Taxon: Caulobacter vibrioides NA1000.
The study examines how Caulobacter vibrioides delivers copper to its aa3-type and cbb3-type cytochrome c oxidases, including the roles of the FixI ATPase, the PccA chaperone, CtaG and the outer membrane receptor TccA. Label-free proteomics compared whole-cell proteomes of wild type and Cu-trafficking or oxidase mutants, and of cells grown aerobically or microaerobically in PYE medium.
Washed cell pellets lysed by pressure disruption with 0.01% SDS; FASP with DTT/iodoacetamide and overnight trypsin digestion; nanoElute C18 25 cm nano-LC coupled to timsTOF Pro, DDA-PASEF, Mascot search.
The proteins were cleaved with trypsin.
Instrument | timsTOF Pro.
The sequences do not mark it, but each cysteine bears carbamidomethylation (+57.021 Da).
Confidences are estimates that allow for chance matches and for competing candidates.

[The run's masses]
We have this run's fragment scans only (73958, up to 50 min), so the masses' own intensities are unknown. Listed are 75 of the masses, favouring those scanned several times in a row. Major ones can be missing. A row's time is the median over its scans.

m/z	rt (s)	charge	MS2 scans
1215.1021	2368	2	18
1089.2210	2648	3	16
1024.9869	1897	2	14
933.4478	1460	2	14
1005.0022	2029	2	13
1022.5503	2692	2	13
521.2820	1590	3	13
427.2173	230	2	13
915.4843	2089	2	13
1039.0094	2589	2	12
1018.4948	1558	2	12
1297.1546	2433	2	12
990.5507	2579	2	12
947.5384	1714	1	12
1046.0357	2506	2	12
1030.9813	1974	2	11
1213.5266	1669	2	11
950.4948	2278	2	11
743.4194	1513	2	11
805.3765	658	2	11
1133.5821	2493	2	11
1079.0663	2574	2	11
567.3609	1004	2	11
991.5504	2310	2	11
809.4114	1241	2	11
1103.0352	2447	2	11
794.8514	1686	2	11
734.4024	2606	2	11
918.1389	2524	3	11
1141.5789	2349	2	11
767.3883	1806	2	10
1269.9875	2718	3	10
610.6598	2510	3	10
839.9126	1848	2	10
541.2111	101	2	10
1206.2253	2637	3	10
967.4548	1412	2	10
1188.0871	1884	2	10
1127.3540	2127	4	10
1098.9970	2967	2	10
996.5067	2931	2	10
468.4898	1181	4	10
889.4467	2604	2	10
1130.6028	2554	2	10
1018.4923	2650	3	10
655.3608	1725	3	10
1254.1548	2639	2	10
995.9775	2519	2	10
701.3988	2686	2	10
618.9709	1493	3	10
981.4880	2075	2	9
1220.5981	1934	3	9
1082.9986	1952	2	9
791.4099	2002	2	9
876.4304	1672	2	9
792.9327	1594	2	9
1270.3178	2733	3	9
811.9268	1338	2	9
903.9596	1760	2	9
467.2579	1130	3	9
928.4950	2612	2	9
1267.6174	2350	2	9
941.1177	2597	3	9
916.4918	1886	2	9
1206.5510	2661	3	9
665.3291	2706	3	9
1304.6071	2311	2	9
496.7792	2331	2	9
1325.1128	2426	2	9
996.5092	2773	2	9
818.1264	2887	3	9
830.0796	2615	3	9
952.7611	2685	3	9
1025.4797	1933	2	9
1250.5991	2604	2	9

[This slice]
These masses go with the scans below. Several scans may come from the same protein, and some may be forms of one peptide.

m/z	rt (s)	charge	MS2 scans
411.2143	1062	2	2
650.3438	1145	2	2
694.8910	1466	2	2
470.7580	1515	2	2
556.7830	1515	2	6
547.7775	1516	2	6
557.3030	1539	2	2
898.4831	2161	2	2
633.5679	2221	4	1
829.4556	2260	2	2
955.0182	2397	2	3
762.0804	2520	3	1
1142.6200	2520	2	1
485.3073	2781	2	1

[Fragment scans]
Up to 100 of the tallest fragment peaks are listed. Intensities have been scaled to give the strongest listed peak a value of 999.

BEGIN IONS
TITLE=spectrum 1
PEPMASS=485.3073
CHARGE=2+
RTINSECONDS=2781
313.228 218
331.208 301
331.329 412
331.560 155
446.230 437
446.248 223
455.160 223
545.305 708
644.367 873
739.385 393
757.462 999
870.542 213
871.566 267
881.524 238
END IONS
Best match: VLIVVDGVR
Confidence in the match: 0.99
Not ruled out: none in contention
Annotation: 757.462 -> y7, 644.367 -> y6, 545.305 -> y5, 446.230 -> y4, 331.208 -> y3, 870.542 -> y8

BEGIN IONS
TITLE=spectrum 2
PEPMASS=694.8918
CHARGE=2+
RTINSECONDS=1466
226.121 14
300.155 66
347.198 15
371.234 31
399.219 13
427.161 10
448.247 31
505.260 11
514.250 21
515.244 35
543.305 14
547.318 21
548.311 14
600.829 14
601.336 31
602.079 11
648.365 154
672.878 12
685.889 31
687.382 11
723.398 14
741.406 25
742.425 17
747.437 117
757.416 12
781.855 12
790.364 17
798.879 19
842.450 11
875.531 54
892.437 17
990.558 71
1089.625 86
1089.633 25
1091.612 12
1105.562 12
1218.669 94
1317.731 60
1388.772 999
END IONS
Best match: AVEVDKVTVTATR
Confidence in the match: 0.99
Not ruled out: none in contention
Annotation: 1388.772 -> precursor, 648.365 -> y6, 747.437 -> y7, 1218.669 -> y11, 1089.625 -> y10, 990.558 -> y9, 300.155 -> b3, 1317.731 -> y12, 875.531 -> y8, 448.247 -> y4, 601.336 -> y11-NH3++, 685.889 -> precursor-H2O++, 741.406 -> b7, 514.250 -> b5, 547.318 -> y5, 347.198 -> y3, 548.311 -> b11-H2O++, 723.398 -> b7-H2O, 600.829 -> y11-H2O++, 399.219 -> b4, 842.450 -> b8

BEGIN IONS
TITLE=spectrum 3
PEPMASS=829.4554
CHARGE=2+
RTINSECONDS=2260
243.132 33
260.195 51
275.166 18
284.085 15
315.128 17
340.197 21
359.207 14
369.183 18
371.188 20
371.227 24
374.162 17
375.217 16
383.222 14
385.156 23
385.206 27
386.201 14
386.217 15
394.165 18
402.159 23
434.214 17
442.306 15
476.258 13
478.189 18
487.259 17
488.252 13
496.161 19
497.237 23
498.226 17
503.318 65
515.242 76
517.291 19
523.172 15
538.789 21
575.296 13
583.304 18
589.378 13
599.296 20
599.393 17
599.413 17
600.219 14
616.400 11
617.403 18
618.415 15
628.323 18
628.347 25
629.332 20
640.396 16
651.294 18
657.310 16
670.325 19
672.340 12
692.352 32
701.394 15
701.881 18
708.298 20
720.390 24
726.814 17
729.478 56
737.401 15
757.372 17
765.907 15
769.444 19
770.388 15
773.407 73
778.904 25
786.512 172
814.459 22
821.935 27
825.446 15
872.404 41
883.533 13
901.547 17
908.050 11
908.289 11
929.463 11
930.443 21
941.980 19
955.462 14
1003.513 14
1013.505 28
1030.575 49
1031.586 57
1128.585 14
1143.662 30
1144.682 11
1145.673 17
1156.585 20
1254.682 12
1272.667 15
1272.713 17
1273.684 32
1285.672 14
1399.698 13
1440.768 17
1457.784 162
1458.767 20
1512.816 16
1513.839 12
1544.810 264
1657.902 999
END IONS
Best match: ISGQEIEDGLIKDIK
Confidence in the match: 0.99
Not ruled out: none in contention
Annotation: 1657.902 -> precursor, 1544.810 -> y14, 786.512 -> y7, 1457.784 -> y13, 515.242 -> b5, 503.318 -> y4, 1031.586 -> y9 13C, 729.478 -> y6, 260.195 -> y2, 1030.575 -> y9, 872.404 -> b8, 1143.662 -> y10, 628.347 -> y11-NH3++, 720.390 -> y13-H2O++, 402.159 -> internal SGQE, 497.237 -> b5-H2O, 369.183 -> b4-NH3, 628.323 -> b6, 498.226 -> b5-NH3, 757.372 -> b7, 315.128 -> internal GQE, 901.547 -> y8, 1272.713 -> y11, 1440.768 -> y13-NH3, 375.217 -> y3, 386.201 -> b4, 883.533 -> y8-H2O, 1254.682 -> y11-H2O, 616.400 -> y5

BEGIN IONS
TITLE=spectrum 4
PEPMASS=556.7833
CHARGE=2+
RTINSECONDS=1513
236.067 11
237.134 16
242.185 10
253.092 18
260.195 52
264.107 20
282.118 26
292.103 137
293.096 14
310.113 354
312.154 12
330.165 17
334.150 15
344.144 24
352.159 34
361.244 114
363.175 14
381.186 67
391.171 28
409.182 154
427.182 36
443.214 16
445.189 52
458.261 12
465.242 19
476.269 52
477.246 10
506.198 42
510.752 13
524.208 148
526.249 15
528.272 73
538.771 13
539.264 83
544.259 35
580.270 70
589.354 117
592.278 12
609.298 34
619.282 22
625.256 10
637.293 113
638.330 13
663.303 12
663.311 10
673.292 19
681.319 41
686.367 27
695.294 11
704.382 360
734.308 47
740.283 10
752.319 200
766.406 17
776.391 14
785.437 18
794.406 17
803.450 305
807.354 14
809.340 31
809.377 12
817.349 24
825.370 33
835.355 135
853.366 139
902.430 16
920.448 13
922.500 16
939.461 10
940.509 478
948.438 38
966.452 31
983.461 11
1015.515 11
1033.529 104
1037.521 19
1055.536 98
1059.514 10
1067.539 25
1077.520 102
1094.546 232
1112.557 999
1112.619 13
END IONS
Best match: GDHVDLDTLK
Confidence in the match: 0.99
Not ruled out: none in contention
Annotation: 1112.557 -> precursor, 940.509 -> y8, 704.382 -> y6, 310.113 -> b3, 803.450 -> y7, 752.319 -> b7, 409.182 -> b4, 524.208 -> b5, 853.366 -> b8, 292.103 -> b3-H2O, 835.355 -> b8-H2O, 589.354 -> y5, 361.244 -> y3, 637.293 -> b6, 1055.536 -> y9, 528.272 -> y9++, 381.186 -> a4, 260.195 -> y2, 445.189 -> internal DLDT, 476.269 -> y4, 734.308 -> b7-H2O, 506.198 -> b5-H2O, 948.438 -> b9-H2O, 609.298 -> a6, 352.159 -> internal DHV, 825.370 -> a8, 966.452 -> b9, 391.171 -> b4-H2O, 686.367 -> y6-H2O, 282.118 -> a3, 344.144 -> internal DLD, 619.282 -> b6-H2O, 1037.521 -> y9-H2O, 465.242 -> internal HVDL, 253.092 -> internal DH, 785.437 -> y7-H2O, 330.165 -> internal LDT, 443.214 -> internal VDLD, 237.134 -> internal HV, 922.500 -> y8-H2O, 458.261 -> y4-H2O, 312.154 -> internal LDT-H2O, 242.185 -> y2-H2O

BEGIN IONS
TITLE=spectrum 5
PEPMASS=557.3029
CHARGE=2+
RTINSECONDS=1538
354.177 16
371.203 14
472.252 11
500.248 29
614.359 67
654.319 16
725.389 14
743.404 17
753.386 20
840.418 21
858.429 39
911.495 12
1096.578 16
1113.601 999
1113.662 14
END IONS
Best match: VRDEPGVSVR
Confidence in the match: 0.99
Not ruled out: none in contention
Annotation: 1113.601 -> precursor, 614.359 -> y6, 858.429 -> y8, 500.248 -> b4, 840.418 -> b8, 753.386 -> b7, 743.404 -> y7, 354.177 -> b3-NH3, 654.319 -> b6, 725.389 -> y7-H2O, 371.203 -> b3, 472.252 -> a4

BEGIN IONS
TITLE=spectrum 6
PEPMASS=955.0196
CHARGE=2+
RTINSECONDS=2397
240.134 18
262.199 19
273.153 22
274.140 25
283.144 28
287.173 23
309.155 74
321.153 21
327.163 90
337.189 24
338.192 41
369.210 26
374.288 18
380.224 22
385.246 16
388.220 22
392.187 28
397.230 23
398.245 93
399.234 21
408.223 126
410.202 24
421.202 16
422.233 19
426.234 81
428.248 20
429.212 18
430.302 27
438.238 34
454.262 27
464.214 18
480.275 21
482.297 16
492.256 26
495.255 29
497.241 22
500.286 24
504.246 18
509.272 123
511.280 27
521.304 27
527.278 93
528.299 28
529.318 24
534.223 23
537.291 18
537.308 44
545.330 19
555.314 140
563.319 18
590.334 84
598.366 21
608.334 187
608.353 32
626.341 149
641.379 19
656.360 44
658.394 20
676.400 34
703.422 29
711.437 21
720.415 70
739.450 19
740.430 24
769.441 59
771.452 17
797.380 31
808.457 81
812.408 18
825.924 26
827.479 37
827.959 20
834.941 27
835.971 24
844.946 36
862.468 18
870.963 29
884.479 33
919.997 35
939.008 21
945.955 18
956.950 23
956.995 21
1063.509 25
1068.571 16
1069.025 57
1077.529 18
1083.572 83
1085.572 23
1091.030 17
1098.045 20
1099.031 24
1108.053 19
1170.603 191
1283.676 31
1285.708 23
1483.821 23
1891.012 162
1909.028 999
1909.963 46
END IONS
Best match: APASVTVISGQEIE[-18.0106]DGLIK
Confidence in the match: 0.85
Not ruled out: none in contention
Annotation: 1909.028 -> precursor, 1170.603 -> y11, 608.334 -> b7-H2O, 626.341 -> b7, 555.314 -> internal PASVTV, 408.223 -> b5-H2O, 509.272 -> b6-H2O, 527.278 -> b6, 327.163 -> b4, 1083.572 -> y10, 808.457 -> b9-H2O, 426.234 -> b5, 309.155 -> b4-H2O, 769.441 -> y7, 656.360 -> y6, 1283.676 -> y12, 870.963 -> y17++, 528.299 -> y5-NH3, 430.302 -> y4, 1483.821 -> y14, 545.330 -> y5, 240.134 -> b3, 862.468 -> y17-NH3++

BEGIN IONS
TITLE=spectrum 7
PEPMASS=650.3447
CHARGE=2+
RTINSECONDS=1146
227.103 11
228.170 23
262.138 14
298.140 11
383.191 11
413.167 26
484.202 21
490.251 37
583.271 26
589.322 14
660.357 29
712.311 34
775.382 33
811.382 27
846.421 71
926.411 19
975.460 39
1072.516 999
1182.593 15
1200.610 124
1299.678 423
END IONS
Best match: VKPEADAVEVDK
Confidence in the match: 0.99
Not ruled out: none in contention
Annotation: 1072.516 -> y10, 1299.678 -> precursor, 1200.610 -> y11, 846.421 -> y8, 975.460 -> y9, 490.251 -> y4, 775.382 -> y7, 660.357 -> y6, 583.271 -> internal PEADAV, 413.167 -> internal PEAD, 228.170 -> b2, 484.202 -> internal PEADA, 1182.593 -> y11-H2O, 262.138 -> y2, 589.322 -> y5, 298.140 -> internal PEA, 227.103 -> internal PE

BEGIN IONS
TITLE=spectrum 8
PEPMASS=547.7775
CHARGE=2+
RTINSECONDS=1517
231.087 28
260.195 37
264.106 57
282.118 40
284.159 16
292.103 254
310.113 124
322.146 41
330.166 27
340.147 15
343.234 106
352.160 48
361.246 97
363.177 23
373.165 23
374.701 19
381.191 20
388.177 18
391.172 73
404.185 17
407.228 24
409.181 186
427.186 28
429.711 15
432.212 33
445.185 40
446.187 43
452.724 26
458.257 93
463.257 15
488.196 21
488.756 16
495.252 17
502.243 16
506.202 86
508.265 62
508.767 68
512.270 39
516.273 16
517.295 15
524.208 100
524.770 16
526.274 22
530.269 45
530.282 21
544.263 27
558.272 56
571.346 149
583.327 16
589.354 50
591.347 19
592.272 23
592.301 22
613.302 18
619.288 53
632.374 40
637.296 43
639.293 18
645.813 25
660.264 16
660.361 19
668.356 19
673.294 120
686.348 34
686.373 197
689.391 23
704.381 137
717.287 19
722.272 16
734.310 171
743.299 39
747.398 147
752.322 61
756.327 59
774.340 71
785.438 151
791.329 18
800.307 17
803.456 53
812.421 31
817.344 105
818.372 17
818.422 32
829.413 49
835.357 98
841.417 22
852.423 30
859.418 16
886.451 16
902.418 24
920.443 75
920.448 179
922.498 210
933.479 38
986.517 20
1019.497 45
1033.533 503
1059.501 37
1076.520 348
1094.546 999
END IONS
Relative to scan 4, the neutral mass is about 18.01 Da lighter. Shared peaks include that scan's b3, b4, b5, b6, y2 and y3. Shifted by that mass: that scan's b7 to 734.310, b8 to 835.357, y4 to 458.257, y5 to 571.346, y6 to 686.373.
Best match: GDHVDLD[-18.0106]TLK
Confidence in the match: 0.60
Not ruled out: GDHVDLDT[-18.0106]LK 0.25
Same sequence; the site is what is uncertain.
Annotation (top candidate): 1094.546 -> precursor, 292.103 -> b3-H2O, 922.498 -> y8, 686.373 -> y6, 409.181 -> b4, 734.310 -> b7, 785.438 -> y7, 571.346 -> y5, 310.113 -> b3, 343.234 -> y3-H2O, 817.344 -> b8-H2O, 524.208 -> b5, 835.357 -> b8, 361.246 -> y3, 458.257 -> y4, 506.202 -> b5-H2O, 391.172 -> b4-H2O, 619.288 -> b6-H2O, 352.160 -> internal DHV, 1019.497 -> y9-H2O, 637.296 -> b6, 282.118 -> a3, 260.195 -> y2, 668.356 -> y6-H2O

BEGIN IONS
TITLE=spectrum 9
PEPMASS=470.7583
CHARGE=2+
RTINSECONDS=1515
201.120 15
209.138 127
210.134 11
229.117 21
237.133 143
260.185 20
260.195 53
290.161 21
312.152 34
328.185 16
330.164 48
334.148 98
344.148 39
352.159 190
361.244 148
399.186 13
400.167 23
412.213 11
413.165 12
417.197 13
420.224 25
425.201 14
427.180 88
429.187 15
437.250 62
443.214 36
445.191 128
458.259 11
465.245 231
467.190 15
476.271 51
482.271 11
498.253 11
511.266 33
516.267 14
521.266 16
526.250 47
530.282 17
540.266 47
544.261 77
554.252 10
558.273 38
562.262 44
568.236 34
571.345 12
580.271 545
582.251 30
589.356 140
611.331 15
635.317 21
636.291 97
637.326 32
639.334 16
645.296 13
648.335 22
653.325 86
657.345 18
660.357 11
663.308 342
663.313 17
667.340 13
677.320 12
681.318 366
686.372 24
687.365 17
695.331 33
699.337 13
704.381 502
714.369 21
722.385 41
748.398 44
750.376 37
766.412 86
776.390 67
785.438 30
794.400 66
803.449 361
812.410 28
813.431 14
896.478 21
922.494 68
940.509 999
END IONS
Compared with scan 4, the neutral mass is about 172.05 Da lighter. Recurring here: scan 4's y2, y3, y4, y5, y6 and y7. Moved by the same mass: scan 4's b4 to 237.133 (b2 here), b5 to 352.159 (b3 here), b6 to 465.245 (b4 here), b7 to 580.271 (b5 here), b8 to 681.318 (b6 here).
Best match: HVDLDTLK
Confidence in the match: 0.99
Not ruled out: none in contention
Annotation: 940.509 -> precursor, 580.271 -> b5, 704.381 -> y6, 681.318 -> b6, 803.449 -> y7, 663.308 -> b6-H2O, 465.245 -> b4, 352.159 -> b3, 361.244 -> y3, 237.133 -> b2, 589.356 -> y5, 445.191 -> internal DLDT, 209.138 -> a2, 334.148 -> b3-H2O, 766.412 -> a7, 653.325 -> a6, 776.390 -> b7-H2O, 794.400 -> b7, 437.250 -> a4, 260.195 -> y2, 476.271 -> y4, 330.164 -> internal LDT, 562.262 -> b5-H2O, 443.214 -> internal VDLD, 312.152 -> internal LDT-H2O, 785.438 -> y7-H2O, 686.372 -> y6-H2O, 229.117 -> internal DL, 328.185 -> internal VDL, 571.345 -> y5-H2O, 458.259 -> y4-H2O

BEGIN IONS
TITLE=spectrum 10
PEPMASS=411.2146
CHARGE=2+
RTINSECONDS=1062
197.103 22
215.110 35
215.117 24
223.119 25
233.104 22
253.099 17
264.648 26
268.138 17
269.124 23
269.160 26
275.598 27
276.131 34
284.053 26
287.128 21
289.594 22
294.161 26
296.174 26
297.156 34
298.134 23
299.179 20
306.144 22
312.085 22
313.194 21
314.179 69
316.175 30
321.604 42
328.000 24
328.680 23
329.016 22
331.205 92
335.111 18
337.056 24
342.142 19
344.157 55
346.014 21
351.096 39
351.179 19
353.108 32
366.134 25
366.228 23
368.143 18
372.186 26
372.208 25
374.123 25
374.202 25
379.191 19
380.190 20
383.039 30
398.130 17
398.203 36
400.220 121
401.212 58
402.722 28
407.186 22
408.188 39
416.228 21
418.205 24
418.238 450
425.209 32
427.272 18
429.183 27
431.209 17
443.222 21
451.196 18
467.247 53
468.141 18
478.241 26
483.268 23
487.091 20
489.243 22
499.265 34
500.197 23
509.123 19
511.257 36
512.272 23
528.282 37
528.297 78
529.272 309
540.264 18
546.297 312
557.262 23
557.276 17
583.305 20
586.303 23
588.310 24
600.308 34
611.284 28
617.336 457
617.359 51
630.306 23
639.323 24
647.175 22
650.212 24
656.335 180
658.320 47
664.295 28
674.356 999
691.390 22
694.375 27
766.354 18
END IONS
Best match: FGAQSVGR
Confidence in the match: 0.99
Not ruled out: none in contention
Annotation: 674.356 -> y7, 617.336 -> y6, 418.238 -> y4, 546.297 -> y5, 529.272 -> y5-NH3, 656.335 -> y7-H2O, 400.220 -> y4-H2O, 331.205 -> y3, 314.179 -> y3-NH3, 401.212 -> y4-NH3, 344.157 -> internal GAQS, 528.282 -> y5-H2O, 276.131 -> b3, 600.308 -> y6-NH3, 372.186 -> internal QSVG, 264.648 -> y5-H2O++, 215.117 -> y2-NH3, 328.680 -> y7-H2O++, 313.194 -> y3-H2O

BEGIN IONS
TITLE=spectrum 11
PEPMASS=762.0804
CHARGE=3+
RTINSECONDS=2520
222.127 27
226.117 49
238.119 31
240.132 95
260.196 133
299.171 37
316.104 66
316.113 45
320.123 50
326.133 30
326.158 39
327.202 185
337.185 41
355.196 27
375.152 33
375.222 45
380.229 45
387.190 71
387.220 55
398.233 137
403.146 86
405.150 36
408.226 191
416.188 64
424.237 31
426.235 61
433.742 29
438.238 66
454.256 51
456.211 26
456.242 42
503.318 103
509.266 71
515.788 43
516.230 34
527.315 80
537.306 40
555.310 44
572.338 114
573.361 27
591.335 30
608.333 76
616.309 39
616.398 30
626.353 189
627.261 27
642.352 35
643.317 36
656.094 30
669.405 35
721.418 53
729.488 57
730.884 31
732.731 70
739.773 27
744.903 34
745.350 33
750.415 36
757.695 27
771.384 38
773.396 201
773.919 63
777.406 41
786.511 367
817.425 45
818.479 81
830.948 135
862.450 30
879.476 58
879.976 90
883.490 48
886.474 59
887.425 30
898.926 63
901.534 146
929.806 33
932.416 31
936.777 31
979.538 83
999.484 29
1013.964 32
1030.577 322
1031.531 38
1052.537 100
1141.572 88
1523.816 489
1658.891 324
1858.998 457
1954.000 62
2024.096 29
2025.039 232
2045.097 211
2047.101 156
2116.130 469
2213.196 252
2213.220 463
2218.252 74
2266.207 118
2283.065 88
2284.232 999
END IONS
Relative to scan 3, the neutral mass is about 626.32 Da heavier. The peaks in common include that scan's y2, y3, y4, y5, y6, y7, y8 and y9. Shifted by that mass: scan 3's b5 to 1141.572 (b12 here).
Best match: APASVTVISGQ[+0.9840]EIEDGLIKDIK
Confidence in the match: 0.95
Not ruled out: none in contention
Annotation: 2284.232 -> precursor, 2116.130 -> y20, 1858.998 -> y17, 786.511 -> y7, 1658.891 -> y15, 1030.577 -> y9, 2213.196 -> y21, 2025.039 -> b20, 2045.097 -> y19, 773.396 -> y14++, 408.226 -> b5-H2O, 626.353 -> b7, 901.534 -> y8, 260.196 -> y2, 572.338 -> y10++, 503.318 -> y4, 240.132 -> b3, 879.976 -> y16++ 13C, 1141.572 -> b12, 403.146 -> internal SGQ[+0.9840]E, 979.538 -> y18++, 608.333 -> b7-H2O, 509.266 -> b6-H2O, 426.235 -> b5, 879.476 -> y16++, 729.488 -> y6, 387.220 -> internal SVTV, 721.418 -> b8-H2O, 883.490 -> b10, 316.113 -> internal GQ[+0.9840]E, 375.222 -> y3, 555.310 -> internal PASVTV, 515.788 -> y9++, 456.242 -> internal PASVT, 616.398 -> y5, 355.196 -> internal PASV, 222.127 -> b3-H2O

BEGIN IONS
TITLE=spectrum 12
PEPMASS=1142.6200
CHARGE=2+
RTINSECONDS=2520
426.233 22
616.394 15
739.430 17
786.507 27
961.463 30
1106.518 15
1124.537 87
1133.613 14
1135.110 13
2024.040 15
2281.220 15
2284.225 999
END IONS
Best match: APASVTVISGQEIEDGLIKDIK with an M+1 precursor
Confidence in the match: 0.50
Not ruled out: APASVTVISGQ[+0.9840]EIEDGLIKDIK 0.10
The extra dalton could be deamidation or an isotope peak.
Annotation (top candidate): 786.507 -> y7, 426.233 -> b5, 739.430 -> b8, 2024.040 -> b20, 616.394 -> y5, 1133.613 -> precursor-NH3++

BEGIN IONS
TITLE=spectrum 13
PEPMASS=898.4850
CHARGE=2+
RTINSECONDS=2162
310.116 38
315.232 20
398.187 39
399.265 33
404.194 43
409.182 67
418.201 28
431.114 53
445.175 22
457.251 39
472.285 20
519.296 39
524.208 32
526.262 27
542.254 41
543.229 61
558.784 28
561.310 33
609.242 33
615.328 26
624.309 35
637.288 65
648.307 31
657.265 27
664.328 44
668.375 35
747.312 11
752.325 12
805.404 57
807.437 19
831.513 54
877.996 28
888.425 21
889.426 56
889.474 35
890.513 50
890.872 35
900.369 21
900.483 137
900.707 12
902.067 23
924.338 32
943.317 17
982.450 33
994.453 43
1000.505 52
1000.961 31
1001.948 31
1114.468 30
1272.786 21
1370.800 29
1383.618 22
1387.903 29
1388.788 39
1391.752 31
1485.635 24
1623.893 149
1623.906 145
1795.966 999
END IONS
Relative to scan 4, this peptide measures about 683.40 Da heavier. Shared peaks include scan 4's b3, b4, b5, b6 and b7. Moved by the same mass: scan 4's y8 to 1623.906 (y14 here).
Best match: GDHVDLDTLKSVEIVR
Confidence in the match: 0.90
Not ruled out: none in contention
Annotation: 1623.906 -> y14, 409.182 -> b4, 637.288 -> b6, 310.116 -> b3, 889.474 -> precursor-H2O++, 524.208 -> b5, 752.325 -> b7

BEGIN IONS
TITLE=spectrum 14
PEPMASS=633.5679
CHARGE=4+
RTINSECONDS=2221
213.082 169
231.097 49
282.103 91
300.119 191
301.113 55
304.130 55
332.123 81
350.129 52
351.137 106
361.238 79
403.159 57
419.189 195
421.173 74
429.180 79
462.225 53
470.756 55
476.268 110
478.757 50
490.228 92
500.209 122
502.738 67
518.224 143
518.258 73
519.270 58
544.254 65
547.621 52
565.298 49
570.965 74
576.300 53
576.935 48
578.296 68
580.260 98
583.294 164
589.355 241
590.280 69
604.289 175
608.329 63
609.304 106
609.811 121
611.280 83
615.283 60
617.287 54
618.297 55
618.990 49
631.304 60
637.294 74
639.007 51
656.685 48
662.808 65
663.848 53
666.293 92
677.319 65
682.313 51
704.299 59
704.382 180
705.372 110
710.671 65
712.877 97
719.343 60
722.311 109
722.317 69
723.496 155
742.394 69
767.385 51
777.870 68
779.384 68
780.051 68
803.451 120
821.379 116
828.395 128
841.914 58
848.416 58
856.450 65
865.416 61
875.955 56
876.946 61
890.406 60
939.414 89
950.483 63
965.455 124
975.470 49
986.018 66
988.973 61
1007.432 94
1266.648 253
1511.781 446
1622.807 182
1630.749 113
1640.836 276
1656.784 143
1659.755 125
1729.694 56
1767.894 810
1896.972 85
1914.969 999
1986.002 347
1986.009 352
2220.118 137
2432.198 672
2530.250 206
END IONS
Relative to scan 4, the neutral mass is about 1418.69 Da heavier. The peaks in common include that scan's y3, y4, y5, y6 and y7.
Best match: VPDSFAFGAQSVGRGDHVDLDTLK
Confidence in the match: 0.99
Not ruled out: none in contention
Annotation: 1914.969 -> y18, 1767.894 -> y17, 2432.198 -> y23, 1511.781 -> y14, 1986.002 -> y19, 589.355 -> y5, 300.119 -> internal PDS, 1622.807 -> y15-NH3, 704.382 -> y6, 518.224 -> internal PDSFA, 2220.118 -> y21, 803.451 -> y7, 821.379 -> b8, 476.268 -> y4, 712.877 -> y13++, 1896.972 -> y18-H2O, 361.238 -> y3, 570.965 -> y16+++, 421.173 -> internal DSFA, 519.270 -> y9-H2O++, 875.955 -> y17-NH3++, 470.756 -> y8++, 617.287 -> b6, 576.935 -> b17+++

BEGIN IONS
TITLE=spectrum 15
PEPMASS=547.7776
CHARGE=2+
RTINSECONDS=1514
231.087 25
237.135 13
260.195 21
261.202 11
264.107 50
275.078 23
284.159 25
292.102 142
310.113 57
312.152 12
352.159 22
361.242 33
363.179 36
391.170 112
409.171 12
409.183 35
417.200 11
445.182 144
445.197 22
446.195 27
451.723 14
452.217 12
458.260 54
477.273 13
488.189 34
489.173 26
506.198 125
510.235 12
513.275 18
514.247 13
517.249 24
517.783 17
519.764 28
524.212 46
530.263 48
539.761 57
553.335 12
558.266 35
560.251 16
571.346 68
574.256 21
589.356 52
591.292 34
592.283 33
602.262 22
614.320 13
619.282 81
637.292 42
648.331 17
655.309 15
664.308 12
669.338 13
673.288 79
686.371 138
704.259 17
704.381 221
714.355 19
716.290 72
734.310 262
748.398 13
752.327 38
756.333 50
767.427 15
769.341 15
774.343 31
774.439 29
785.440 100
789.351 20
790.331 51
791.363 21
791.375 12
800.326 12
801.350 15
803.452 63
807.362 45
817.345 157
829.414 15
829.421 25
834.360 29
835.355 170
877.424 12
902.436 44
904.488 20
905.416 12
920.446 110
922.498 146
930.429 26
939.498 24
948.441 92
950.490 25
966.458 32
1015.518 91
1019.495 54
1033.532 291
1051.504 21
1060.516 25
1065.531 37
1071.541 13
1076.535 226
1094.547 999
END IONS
Compared with scan 4, this peptide measures about 18.01 Da lighter. The peaks in common include scan 4's b3, b4, y2, y3 and y5. Shifted by that mass: scan 4's b5 to 506.198, b6 to 619.282, b7 to 734.310, b8 to 835.355, b9 to 948.441.
Best match: GDHVD[-18.0106]LDTLK
Confidence in the match: 0.50
Not ruled out: GDHVDLD[-18.0106]TLK 0.35
Same sequence; the site is what is uncertain.
Annotation (top candidate): 1094.547 -> precursor, 734.310 -> b7, 835.355 -> b8, 817.345 -> b8-H2O, 922.498 -> y8, 292.102 -> b3-H2O, 686.371 -> y6, 506.198 -> b5, 391.170 -> b4-H2O, 920.446 -> a9, 785.440 -> y7, 948.441 -> b9, 619.282 -> b6, 716.290 -> b7-H2O, 571.346 -> y5-H2O, 310.113 -> b3, 458.260 -> y4-H2O, 589.356 -> y5, 807.362 -> a8, 409.183 -> b4, 488.189 -> b5-H2O, 591.292 -> a6, 361.242 -> y3, 930.429 -> b9-H2O, 352.159 -> internal DHV, 260.195 -> y2, 904.488 -> y8-H2O, 767.427 -> y7-H2O, 669.338 -> y6-NH3

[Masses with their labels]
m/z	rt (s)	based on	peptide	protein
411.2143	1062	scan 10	FGAQSVGR	hutA
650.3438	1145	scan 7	VKPEADAVEVDK	hutA
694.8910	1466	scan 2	AVEVDKVTVTATR	hutA
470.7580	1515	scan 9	HVDLDTLK	hutA
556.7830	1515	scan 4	GDHVDLDTLK	hutA
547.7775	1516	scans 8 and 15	GDHVDLD[-18.0106]TLK (site uncertain)	hutA
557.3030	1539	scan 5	VRDEPGVSVR	hutA
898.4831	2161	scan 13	GDHVDLDTLKSVEIVR	hutA
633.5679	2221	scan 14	VPDSFAFGAQSVGRGDHVDLDTLK	hutA
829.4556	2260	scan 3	ISGQEIEDGLIKDIK	hutA
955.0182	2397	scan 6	APASVTVISGQEIE[-18.0106]DGLIK	hutA
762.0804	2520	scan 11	APASVTVISGQ[+0.9840]EIEDGLIKDIK	hutA
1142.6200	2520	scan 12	APASVTVISGQEIEDGLIKDIK with an M+1 precursor (only a guess)	hutA, if the peptide is right
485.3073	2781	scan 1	VLIVVDGVR	hutA

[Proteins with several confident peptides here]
- Scans 1, 2, 3, 4, 5, 6, 7, 8, 9, 10, 11, 13, 14 and 15: 12 peptides of TonB-dependent outer membrane channel HutA (hutA, A0A0H3CA06). These scans cover residues 27-45, 53-74, 77-86 and 117-155 of its 733 residues. Scan 12 may belong here too.